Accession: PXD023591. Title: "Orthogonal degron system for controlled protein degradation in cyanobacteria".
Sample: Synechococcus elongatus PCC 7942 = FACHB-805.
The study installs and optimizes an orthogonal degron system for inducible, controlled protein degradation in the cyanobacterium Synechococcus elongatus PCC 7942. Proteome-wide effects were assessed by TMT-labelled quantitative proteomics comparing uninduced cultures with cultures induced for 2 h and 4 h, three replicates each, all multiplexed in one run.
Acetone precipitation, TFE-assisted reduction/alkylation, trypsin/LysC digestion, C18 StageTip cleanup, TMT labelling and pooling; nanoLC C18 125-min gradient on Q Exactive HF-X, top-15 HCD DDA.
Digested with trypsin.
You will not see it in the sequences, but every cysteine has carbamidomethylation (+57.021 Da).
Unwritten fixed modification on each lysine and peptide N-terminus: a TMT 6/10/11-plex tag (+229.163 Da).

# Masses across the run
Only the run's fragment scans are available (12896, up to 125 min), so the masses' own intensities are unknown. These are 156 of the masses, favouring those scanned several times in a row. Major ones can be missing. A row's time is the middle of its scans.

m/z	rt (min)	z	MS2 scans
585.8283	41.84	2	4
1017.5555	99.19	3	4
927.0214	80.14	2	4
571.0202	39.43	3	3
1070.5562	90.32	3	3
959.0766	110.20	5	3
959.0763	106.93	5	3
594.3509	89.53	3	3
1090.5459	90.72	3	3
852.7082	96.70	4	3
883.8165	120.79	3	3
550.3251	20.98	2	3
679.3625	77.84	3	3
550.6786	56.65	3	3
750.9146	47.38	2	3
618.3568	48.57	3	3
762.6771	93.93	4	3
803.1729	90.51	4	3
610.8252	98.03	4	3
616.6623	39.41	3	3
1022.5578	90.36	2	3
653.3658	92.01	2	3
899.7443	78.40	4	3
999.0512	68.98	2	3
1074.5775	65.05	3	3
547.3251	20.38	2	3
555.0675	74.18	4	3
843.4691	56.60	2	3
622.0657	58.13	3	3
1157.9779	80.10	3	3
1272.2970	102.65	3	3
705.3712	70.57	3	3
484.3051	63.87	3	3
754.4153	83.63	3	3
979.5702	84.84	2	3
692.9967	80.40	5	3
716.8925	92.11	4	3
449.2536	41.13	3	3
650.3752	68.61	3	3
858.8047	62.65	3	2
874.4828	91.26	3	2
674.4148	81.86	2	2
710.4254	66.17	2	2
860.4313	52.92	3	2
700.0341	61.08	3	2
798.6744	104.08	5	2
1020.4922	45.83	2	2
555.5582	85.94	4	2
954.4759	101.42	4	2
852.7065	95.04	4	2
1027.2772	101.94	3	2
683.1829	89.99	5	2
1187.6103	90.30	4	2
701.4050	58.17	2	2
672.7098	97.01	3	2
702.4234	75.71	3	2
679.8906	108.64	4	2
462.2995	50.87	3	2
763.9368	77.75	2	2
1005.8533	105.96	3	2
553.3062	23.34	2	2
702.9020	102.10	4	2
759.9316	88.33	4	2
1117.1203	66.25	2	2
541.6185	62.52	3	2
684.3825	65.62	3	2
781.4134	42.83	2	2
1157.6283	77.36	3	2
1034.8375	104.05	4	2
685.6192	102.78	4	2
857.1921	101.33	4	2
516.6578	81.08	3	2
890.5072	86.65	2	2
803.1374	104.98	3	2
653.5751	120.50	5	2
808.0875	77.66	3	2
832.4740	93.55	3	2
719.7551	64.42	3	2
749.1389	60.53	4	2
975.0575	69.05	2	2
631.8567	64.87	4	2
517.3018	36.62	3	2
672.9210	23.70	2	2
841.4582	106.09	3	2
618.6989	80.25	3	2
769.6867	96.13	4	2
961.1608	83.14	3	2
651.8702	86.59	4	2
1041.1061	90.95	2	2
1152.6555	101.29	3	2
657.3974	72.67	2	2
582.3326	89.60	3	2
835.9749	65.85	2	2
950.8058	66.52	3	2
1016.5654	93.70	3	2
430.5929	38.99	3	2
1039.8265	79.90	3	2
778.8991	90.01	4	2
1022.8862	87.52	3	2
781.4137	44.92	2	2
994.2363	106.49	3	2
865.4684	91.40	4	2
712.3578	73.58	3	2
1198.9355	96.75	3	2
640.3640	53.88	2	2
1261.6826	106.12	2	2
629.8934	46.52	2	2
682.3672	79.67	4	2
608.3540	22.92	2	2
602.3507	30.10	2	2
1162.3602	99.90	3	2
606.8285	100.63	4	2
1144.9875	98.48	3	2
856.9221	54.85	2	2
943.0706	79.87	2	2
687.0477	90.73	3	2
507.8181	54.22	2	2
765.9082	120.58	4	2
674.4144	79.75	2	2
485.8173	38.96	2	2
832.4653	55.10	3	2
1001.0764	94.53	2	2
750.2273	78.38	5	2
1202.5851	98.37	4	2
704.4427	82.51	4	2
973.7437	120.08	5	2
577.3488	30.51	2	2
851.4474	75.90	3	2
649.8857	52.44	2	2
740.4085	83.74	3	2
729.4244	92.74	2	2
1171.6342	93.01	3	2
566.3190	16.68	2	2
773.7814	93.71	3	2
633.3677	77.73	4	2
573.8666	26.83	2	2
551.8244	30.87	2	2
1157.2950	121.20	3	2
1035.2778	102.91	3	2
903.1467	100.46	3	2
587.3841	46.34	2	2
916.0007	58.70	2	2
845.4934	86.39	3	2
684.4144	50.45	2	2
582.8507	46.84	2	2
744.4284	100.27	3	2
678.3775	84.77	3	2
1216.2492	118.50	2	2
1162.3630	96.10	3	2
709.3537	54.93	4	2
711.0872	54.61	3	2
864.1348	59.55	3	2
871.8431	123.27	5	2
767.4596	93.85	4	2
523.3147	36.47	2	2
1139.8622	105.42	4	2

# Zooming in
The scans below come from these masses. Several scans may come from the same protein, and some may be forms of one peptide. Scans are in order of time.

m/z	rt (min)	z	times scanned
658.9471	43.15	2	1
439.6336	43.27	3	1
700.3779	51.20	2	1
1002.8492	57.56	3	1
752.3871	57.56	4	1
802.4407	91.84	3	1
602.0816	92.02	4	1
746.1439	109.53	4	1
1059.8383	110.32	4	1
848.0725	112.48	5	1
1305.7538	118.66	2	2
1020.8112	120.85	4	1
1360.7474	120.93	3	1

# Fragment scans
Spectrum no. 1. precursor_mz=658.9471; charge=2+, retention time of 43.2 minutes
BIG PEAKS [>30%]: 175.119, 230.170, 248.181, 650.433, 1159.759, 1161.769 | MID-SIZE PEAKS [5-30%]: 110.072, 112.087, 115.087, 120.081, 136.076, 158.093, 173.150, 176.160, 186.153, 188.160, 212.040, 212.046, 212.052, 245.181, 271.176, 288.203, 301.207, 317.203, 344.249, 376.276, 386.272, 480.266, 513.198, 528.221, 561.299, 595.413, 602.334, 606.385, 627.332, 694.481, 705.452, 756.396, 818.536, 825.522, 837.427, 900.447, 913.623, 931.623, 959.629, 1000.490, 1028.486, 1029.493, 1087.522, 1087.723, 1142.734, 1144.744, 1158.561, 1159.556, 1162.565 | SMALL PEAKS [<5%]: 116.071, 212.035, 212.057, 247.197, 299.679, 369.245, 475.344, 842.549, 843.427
Potential peptides:
1. RILVMVK | 99%
Ions assigned:
y1	376.276
y2	475.344
y3	606.385
y4	705.452
y5	818.536
y6	931.623
b1	386.272
b5	842.549
b3-NH3	595.413
b4-NH3	694.481
b5-NH3	825.522
precursor-NH3^2+	650.433
immonium R-NH3	112.087
cleaved tag	230.170

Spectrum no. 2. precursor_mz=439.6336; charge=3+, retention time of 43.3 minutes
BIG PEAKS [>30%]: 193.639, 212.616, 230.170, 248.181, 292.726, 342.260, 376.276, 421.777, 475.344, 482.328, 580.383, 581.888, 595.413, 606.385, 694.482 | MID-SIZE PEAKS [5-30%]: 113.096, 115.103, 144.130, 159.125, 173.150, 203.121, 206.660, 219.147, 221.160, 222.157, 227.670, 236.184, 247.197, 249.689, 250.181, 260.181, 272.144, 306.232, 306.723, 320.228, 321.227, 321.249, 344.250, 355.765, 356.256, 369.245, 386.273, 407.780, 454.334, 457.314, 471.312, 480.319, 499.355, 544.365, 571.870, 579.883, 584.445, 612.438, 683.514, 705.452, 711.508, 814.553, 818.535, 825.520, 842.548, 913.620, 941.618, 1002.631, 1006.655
The same neutral mass as scan 1, in a different charge state and at about the same time. The peaks in common include scan 1's b1, b5, y1, y2, y3, y4 and y5.
Potential peptides:
1. RILVMVK | 99%
Ions assigned:
y1	376.276
y2	475.344
y3	606.385
y4	705.452
y5	818.535
b1	386.273
b1^2+	193.639
b2	499.355
b2^2+	250.181
b3	612.438
b3^2+	306.723
b4	711.508
b4^2+	356.256
b5	842.548
b5^2+	421.777
b6	941.618
b6^2+	471.312
b2-NH3	482.328
b3-NH3	595.413
b4-NH3	694.482
b5-NH3	825.520
a3	584.445
a4	683.514
a5	814.553
a6	913.620
cleaved tag	230.170

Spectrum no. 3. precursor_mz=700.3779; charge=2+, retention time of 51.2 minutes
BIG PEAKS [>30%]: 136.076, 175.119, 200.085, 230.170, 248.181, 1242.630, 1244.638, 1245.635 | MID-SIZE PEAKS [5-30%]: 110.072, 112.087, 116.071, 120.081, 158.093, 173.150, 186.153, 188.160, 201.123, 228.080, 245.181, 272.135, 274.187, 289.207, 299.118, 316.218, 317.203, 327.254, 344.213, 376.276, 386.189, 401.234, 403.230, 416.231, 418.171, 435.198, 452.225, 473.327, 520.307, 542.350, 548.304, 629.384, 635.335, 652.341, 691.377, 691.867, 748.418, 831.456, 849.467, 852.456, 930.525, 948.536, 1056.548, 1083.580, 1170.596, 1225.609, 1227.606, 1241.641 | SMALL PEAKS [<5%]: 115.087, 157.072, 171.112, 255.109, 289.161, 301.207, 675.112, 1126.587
Potential peptides:
1. NGFSLTVYNR | 99%
Ions assigned:
y1	175.119
y2	289.161
y3	452.225
y5	652.341
y7	852.456
y9	1056.548
b1	344.213
b2	401.234
b3	548.304
b4	635.335
b5	748.418
b6	849.467
b7	948.536
y1-NH3	158.093
y2-NH3	272.135
y3-NH3	435.198
b6-H2O	831.456
b7-H2O	930.525
a1	316.218
a3	520.307
precursor-H2O^2+	691.377
precursor-NH3^2+	691.867
immonium R-NH3	112.087
immonium F	120.081
immonium Y	136.076
cleaved tag	230.170

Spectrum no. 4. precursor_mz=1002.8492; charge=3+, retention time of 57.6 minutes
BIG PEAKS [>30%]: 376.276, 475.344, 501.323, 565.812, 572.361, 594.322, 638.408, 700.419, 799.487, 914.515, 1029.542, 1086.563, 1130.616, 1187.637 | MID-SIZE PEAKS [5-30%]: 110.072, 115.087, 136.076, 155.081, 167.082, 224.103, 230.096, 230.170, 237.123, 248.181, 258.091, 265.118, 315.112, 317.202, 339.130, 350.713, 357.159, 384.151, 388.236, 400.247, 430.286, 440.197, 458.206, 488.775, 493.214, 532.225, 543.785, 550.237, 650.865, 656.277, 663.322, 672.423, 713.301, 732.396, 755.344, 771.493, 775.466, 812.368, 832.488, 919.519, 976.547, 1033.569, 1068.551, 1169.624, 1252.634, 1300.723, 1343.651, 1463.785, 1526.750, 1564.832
Potential peptides:
1. SIAAQVDDGPCVTYIGPGGSGHYVK | 99%
Ions assigned:
y1	376.276
y2	475.344
y3	638.408
y4	775.466
y4^2+	388.236
y5	832.488
y6	919.519
y7	976.547
y7^2+	488.775
y8	1033.569
y9	1130.616
y9^2+	565.812
y10	1187.637
y10^2+	594.322
y11	1300.723
y11^2+	650.865
y12	1463.785
y12^2+	732.396
y13	1564.832
b1	317.202
b2	430.286
b3	501.323
b4	572.361
b5	700.419
b6	799.487
b7	914.515
b8	1029.542
b9	1086.563
b11	1343.651
y10-H2O	1169.624
b9-H2O	1068.551
a5	672.423
a6	771.493
int GP	155.081
int PC-CO	230.096
int TY-CO	237.123
int PC	258.091
int TY	265.118
int GPC	315.112
int PCV	357.159
int PCVT	458.206
int PGGSGH	493.214
immonium H	110.072
immonium Y	136.076
cleaved tag	230.170

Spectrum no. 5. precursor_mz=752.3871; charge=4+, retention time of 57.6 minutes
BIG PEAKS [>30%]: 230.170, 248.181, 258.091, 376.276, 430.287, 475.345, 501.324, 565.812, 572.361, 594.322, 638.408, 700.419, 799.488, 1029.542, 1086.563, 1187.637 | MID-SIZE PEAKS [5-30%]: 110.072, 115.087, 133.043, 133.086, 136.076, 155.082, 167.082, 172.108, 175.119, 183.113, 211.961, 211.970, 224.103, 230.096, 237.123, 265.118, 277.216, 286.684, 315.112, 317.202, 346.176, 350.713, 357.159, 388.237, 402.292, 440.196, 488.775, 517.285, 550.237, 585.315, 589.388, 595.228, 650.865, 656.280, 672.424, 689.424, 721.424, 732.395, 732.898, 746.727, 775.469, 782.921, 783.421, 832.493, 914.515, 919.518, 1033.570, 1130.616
The same neutral mass as scan 4, in a different charge state and at about the same time. The peaks in common include that scan's y7^2+, y8, y9, y9^2+, y10, y10^2+, y11^2+ and y12^2+.
Potential peptides:
1. SIAAQVDDGPCVTYIGPGGSGHYVK | 99%
Ions assigned:
y1	376.276
y2	475.345
y3	638.408
y4	775.469
y4^2+	388.237
y5	832.493
y6	919.518
y7^2+	488.775
y8	1033.570
y8^2+	517.285
y9	1130.616
y9^2+	565.812
y10	1187.637
y10^2+	594.322
y11^2+	650.865
y12^2+	732.395
y13^2+	782.921
b1	317.202
b2	430.287
b3	501.324
b4	572.361
b5	700.419
b6	799.488
b7	914.515
b8	1029.542
b9	1086.563
y10-H2O^2+	585.315
a2	402.292
a5	672.424
int GP	155.082
int PC-CO	230.096
int TY-CO	237.123
int PC	258.091
int TY	265.118
int GPC	315.112
int PCV	357.159
immonium H	110.072
immonium C(cam)	133.043
immonium Y	136.076
cleaved tag	230.170
y12^2+ iso1	732.898
y13^2+ iso1	783.421

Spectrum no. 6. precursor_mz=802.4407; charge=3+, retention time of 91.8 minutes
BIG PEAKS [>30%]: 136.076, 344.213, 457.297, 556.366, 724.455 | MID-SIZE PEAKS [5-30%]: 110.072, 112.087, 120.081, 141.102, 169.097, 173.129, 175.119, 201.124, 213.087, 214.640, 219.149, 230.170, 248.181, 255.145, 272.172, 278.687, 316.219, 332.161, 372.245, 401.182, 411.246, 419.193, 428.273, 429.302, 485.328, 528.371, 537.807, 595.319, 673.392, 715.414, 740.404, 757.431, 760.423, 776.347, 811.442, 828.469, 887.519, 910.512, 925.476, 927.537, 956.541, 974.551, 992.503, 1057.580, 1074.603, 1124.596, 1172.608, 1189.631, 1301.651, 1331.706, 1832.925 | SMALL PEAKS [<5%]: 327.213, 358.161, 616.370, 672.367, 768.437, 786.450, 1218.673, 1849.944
Potential peptides:
1. NIVPAYSLEDFVASLERPR | 99%
Ions assigned:
y1	175.119
y2	272.172
y3	428.273
y3^2+	214.640
y6	757.431
y7	828.469
y8	927.537
y9	1074.603
y9^2+	537.807
y10	1189.631
y10^2+	595.319
y16	1849.944
y16^2+	925.476
b1	344.213
b2	457.297
b3	556.366
b5	724.455
b6	887.519
b7	974.551
b10	1331.706
y2-NH3	255.145
y3-NH3	411.246
y6-NH3	740.404
y7-NH3	811.442
y8-NH3	910.512
y9-NH3	1057.580
y10-NH3	1172.608
y11-NH3	1301.651
y16-NH3	1832.925
b7-H2O	956.541
a1	316.219
a2	429.302
a3	528.371
int PA-CO	141.102
int PA	169.097
int SL-CO	173.129
int SL	201.124
int PAY	332.161
int LED	358.161
int PAYS	419.193
immonium R-NH3	112.087
immonium F	120.081
immonium Y	136.076
cleaved tag	230.170
Likely co-fragmented peptide: AALMGSMQGPDLLTSWVLLHQAGQAQPR, 4+, precursor 802.18. Ions: b2 372.245, b3 485.328, b4 616.370, b5 673.392, b6 760.423, y9 992.503, y11 1218.673

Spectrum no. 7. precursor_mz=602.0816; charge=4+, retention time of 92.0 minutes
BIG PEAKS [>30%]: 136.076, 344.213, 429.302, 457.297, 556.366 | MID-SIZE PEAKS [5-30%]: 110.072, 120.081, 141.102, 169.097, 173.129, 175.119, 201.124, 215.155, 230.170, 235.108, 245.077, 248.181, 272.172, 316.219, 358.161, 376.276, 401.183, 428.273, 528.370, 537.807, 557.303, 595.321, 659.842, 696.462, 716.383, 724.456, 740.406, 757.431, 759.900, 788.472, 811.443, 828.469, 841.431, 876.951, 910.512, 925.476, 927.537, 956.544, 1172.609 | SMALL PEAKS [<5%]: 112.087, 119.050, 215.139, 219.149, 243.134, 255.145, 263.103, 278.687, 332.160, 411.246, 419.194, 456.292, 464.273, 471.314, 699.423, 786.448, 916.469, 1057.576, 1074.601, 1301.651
Same neutral mass as scan 6, at another charge and at about the same time. Recurring here: scan 6's y3, y6, y7, y8, y9, y9^2+, y10^2+ and y16^2+.
Potential peptides:
1. NIVPAYSLEDFVASLERPR | 99%
Ions assigned:
y1	175.119
y2	272.172
y3	428.273
y6	757.431
y7	828.469
y8	927.537
y8^2+	464.273
y9	1074.601
y9^2+	537.807
y10^2+	595.321
y11^2+	659.842
y12^2+	716.383
y13^2+	759.900
y14^2+	841.431
y15^2+	876.951
y16^2+	925.476
b1	344.213
b2	457.297
b3	556.366
b5	724.456
y2-NH3	255.145
y3-NH3	411.246
y6-NH3	740.406
y7-NH3	811.443
y8-NH3	910.512
y9-NH3	1057.576
y10-NH3	1172.609
y11-NH3	1301.651
y16-H2O^2+	916.469
b7-H2O	956.544
a1	316.219
a2	429.302
a3	528.370
a5	696.462
int PA-CO	141.102
int PA	169.097
int SL-CO	173.129
int SL	201.124
int LE-CO	215.139
int AY	235.108
int LE	243.134
int ED	245.077
int DF	263.103
int PAY	332.160
int LED	358.161
int PAYS	419.194
immonium R-NH3	112.087
immonium F	120.081
immonium Y	136.076
cleaved tag	230.170

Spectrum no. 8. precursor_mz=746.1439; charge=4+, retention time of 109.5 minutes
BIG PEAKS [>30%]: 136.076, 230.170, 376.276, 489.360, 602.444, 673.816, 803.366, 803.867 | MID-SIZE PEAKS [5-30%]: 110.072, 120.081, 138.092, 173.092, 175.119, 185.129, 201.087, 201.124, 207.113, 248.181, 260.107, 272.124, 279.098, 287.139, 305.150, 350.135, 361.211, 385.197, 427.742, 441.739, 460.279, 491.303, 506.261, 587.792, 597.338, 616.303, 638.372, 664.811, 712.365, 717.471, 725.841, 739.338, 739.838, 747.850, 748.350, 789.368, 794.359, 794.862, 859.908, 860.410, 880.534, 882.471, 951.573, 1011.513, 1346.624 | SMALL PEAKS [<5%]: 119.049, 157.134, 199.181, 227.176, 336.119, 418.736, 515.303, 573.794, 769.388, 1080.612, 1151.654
Potential peptides:
1. MVHNGIEYGDMQLIAEAYDLLK | 99%
Ions assigned:
y1	376.276
y2	489.360
y3	602.444
y4	717.471
y5	880.534
y6	951.573
y7	1080.612
y8	1151.654
b1	361.211
b2	460.279
b3	597.338
b10-NH3^2+	664.811
b12-NH3^2+	794.359
int AEA	272.124
int YGD	336.119
int EYG	350.135
immonium H	110.072
immonium Y	136.076
cleaved tag	230.170
b12-NH3^2+ iso1	794.862

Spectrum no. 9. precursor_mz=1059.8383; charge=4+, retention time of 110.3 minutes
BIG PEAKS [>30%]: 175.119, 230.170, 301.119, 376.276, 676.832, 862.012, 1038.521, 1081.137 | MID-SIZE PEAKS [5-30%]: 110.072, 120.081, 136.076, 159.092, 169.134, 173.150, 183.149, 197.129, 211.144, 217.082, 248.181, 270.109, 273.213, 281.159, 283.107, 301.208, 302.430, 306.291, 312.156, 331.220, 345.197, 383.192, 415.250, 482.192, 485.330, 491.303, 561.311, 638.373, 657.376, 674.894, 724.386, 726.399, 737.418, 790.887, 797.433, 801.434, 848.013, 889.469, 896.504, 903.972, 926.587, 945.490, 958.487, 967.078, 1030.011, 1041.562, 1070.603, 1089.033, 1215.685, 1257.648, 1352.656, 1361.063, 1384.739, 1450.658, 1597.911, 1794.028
Potential peptides:
1. AGGPVDAVVEQLKPLLDPGDLIIDGGNSLFTDTERR | 90%
Ions assigned:
y1	175.119
y2	331.220
y4	561.311
y4^2+	281.159
y12	1352.656
y12^2+	676.832
y14^2+	790.887
y16^2+	903.972
y19^2+	1038.521
y23^2+	1257.648
b1	301.208
b3	415.250
b6	726.399
b7	797.433
b8	896.504
b13^2+	862.012
b15^2+	967.078
b17^2+	1081.137
b20^2+	1215.685
y13-NH3	1450.658
y19-NH3^2+	1030.011
a1	273.213
int PV-CO	169.134
int PL-CO	183.149
int PV	197.129
int PL	211.144
int TD	217.082
int DPG	270.109
int PVD	312.156
int PVDA	383.192
immonium F	120.081
cleaved tag	230.170

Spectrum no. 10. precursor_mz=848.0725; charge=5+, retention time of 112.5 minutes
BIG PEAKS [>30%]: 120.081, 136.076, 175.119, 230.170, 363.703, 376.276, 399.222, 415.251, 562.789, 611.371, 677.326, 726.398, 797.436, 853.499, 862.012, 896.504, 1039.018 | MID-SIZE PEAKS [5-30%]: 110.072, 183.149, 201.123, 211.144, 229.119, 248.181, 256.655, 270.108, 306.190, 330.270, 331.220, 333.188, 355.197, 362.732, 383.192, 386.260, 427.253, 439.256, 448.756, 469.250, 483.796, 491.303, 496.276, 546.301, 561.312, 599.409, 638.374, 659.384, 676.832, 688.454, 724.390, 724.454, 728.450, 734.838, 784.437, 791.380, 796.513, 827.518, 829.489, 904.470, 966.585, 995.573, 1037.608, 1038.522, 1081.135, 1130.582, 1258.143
Same neutral mass as scan 9, at another charge, but 2 min later. The peaks in common include that scan's b8, b13^2+, b17^2+, y1, y2, y4, y12^2+ and y19^2+.
Potential peptides:
1. AGGPVDAVVEQLKPLLDPGDLIIDGGNSLFTDTERR | 90%
Ions assigned:
y1	175.119
y2	331.220
y4	561.312
y9^2+	562.789
y12^2+	676.832
y19^2+	1038.522
b3	415.251
b5	611.371
b6	726.398
b7	797.436
b8	896.504
b9	995.573
b13^2+	862.012
b17^2+	1081.135
b13-NH3^2+	853.499
int DPG	270.108
int PVDA	383.192
int AVVE	399.222
int PLLD	439.256
int PGDLI	496.276
int QLK	599.409
int EQLK	728.450
immonium F	120.081
cleaved tag	230.170
y19^2+ iso1	1039.018

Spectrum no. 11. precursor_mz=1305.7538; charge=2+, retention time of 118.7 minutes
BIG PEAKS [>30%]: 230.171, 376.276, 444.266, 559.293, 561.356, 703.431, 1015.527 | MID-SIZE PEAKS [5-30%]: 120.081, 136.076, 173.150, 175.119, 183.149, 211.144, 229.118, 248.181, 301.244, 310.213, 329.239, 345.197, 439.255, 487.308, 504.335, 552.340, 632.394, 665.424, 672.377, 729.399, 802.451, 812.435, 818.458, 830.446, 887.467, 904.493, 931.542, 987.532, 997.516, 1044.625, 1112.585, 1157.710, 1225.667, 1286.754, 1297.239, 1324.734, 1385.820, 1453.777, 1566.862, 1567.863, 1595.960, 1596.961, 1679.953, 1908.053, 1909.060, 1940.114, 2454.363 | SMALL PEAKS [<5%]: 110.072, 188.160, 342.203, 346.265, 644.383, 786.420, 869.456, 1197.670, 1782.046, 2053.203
Potential peptides:
1. VDDLGTGQPLVELILDAAGQK | 45%
2. VDDLGTGQPLVELIIDAAGQK | 45%
The sequence fits with Ile and with Leu.
Ions assigned for the leading candidate:
y1	376.276
y2	504.335
y3	561.356
y4	632.394
y5	703.431
y6	818.458
y7	931.542
y8	1044.625
y9	1157.710
y10	1286.754
y11	1385.820
y13	1595.960
b1	329.239
b2	444.266
b3	559.293
b4	672.377
b5	729.399
b6	830.446
b7	887.467
b8	1015.527
b9	1112.585
b10	1225.667
b11	1324.734
b12	1453.777
b13	1566.862
b14	1679.953
b16	1908.053
y2-NH3	487.308
b6-H2O	812.435
b7-H2O	869.456
b8-H2O	997.516
a1	301.244
a4	644.383
a6	802.451
a8	987.532
a10	1197.670
precursor-NH3^2+	1297.239
int PL-CO	183.149
int PL	211.144
int DL	229.118
int PLV	310.213
int LVE	342.203
int PLVE	439.255
int PLVEL	552.340
int PLVELI	665.424
cleaved tag	230.171
b13 iso1	1567.863
y13 iso1	1596.961
b16 iso1	1909.060

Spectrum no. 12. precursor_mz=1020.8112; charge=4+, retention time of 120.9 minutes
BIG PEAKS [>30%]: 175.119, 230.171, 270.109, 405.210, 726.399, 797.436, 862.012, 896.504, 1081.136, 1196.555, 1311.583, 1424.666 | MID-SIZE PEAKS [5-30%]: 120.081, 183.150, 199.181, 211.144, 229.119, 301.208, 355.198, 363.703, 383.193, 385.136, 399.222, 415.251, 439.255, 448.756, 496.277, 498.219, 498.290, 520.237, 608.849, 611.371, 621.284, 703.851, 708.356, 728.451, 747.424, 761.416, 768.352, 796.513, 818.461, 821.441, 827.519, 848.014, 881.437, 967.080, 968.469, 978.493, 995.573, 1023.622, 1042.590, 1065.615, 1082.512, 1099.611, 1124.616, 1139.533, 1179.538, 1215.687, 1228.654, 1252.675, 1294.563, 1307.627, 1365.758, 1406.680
Against scan 9, this peptide measures about 156.11 Da lighter. Recurring here: scan 9's b6, b7, b8, b13^2+, b15^2+, b17^2+, b20^2+ and y1. Moved by the same mass: that scan's y4 to 405.210 (y3 here), y12 to 1196.555 (y11 here).
Potential peptides:
1. AGGPVDAVVEQLKPLLDPGDLIIDGGNSLFTDTER | 99%
Ions assigned:
y1	175.119
y3	405.210
y4	520.237
y5	621.284
y6	768.352
y7	881.437
y8	968.469
y9	1082.512
y10	1139.533
y11	1196.555
y12	1311.583
y13	1424.666
b1	301.208
b3	415.251
b5	611.371
b6	726.399
b7	797.436
b8	896.504
b9	995.573
b10	1124.616
b11	1252.675
b12	1365.758
b13^2+	862.012
b15^2+	967.080
b16^2+	1023.622
b17^2+	1081.136
b20^2+	1215.687
y11-NH3	1179.538
y12-NH3	1294.563
int PL-CO	183.150
int PL	211.144
int VE	229.119
int DPG	270.109
int PVDA	383.193
int DPGD	385.136
int AVVE	399.222
int PLLD	439.255
int PGDLI	496.277
int EQLK	728.451
immonium F	120.081
cleaved tag	230.171
Likely co-fragmented peptide: LAEGFACGSGQVIAELEGPLASLLSGER, 3+, precursor 1020.88. Ions: b5 747.424, y7 761.416, b6 818.461, b7 978.493, y10 1042.590, y11 1099.611, y12 1228.654, b11 1307.627

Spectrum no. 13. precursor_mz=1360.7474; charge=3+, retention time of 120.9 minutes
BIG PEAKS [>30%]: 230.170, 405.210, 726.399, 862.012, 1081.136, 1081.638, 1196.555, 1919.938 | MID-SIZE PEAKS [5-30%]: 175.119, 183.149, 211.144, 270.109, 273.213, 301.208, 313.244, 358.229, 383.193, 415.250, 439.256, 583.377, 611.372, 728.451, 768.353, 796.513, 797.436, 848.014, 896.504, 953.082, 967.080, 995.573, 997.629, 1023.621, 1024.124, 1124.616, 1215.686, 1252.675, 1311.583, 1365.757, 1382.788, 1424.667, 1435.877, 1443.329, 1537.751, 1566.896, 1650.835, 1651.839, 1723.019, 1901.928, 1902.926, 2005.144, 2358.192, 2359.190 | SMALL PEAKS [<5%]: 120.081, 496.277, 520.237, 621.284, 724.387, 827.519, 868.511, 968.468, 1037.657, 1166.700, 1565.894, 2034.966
The same neutral mass as scan 12, at another charge and at about the same time. The peaks in common include that scan's y3, y4, y5, y6, y8, y11, y12 and y13.
Potential peptides:
1. AGGPVDAVVEQLKPLLDPGDLIIDGGNSLFTDTER | 90%
Ions assigned:
y1	175.119
y3	405.210
y4	520.237
y5	621.284
y6	768.353
y8	968.468
y11	1196.555
y12	1311.583
y13	1424.667
y14	1537.751
y15	1650.835
y18	1919.938
y19	2034.966
y22	2358.192
b1	301.208
b2	358.229
b3	415.250
b5	611.372
b6	726.399
b7	797.436
b8	896.504
b9	995.573
b10	1124.616
b11	1252.675
b12	1365.757
b13	1723.019
b13^2+	862.012
b15^2+	967.080
b16^2+	1023.621
b17^2+	1081.136
b20^2+	1215.686
y18-H2O	1901.928
a1	273.213
a5	583.377
a8	868.511
int PL-CO	183.149
int PL	211.144
int DPG	270.109
int PVDA	383.193
int PLLD	439.256
int PGDLI	496.277
int EQLK	728.451
immonium F	120.081
cleaved tag	230.170
b16^2+ iso1	1024.124
b17^2+ iso1	1081.638
y15 iso1	1651.839
y18-H2O iso1	1902.926
y22 iso1	2359.190

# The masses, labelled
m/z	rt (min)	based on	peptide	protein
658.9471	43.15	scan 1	RILVMVK	gnd
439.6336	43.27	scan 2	RILVMVK	gnd
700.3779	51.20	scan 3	NGFSLTVYNR	gnd
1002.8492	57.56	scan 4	SIAAQVDDGPCVTYIGPGGSGHYVK	gnd
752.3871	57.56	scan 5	SIAAQVDDGPCVTYIGPGGSGHYVK	gnd
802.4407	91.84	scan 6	NIVPAYSLEDFVASLERPR	gnd
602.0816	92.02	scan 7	NIVPAYSLEDFVASLERPR	gnd
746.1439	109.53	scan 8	MVHNGIEYGDMQLIAEAYDLLK	gnd
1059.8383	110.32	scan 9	AGGPVDAVVEQLKPLLDPGDLIIDGGNSLFTDTERR	gnd
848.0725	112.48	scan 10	AGGPVDAVVEQLKPLLDPGDLIIDGGNSLFTDTERR	gnd
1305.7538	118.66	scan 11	VDDLGTGQPLVELILDAAGQK (I or L uncertain)	gnd
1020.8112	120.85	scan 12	AGGPVDAVVEQLKPLLDPGDLIIDGGNSLFTDTER	gnd
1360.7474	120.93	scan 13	AGGPVDAVVEQLKPLLDPGDLIIDGGNSLFTDTER	gnd

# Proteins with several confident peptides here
- Scans 1, 2, 3, 4, 5, 6, 7, 8, 9, 10, 11, 12 and 13: 8 peptides of 6-phosphogluconate dehydrogenase, decarboxylating (gnd, P21577). These scans cover residues 25-34, 51-112, 159-205 and 243-263 of its 471 residues.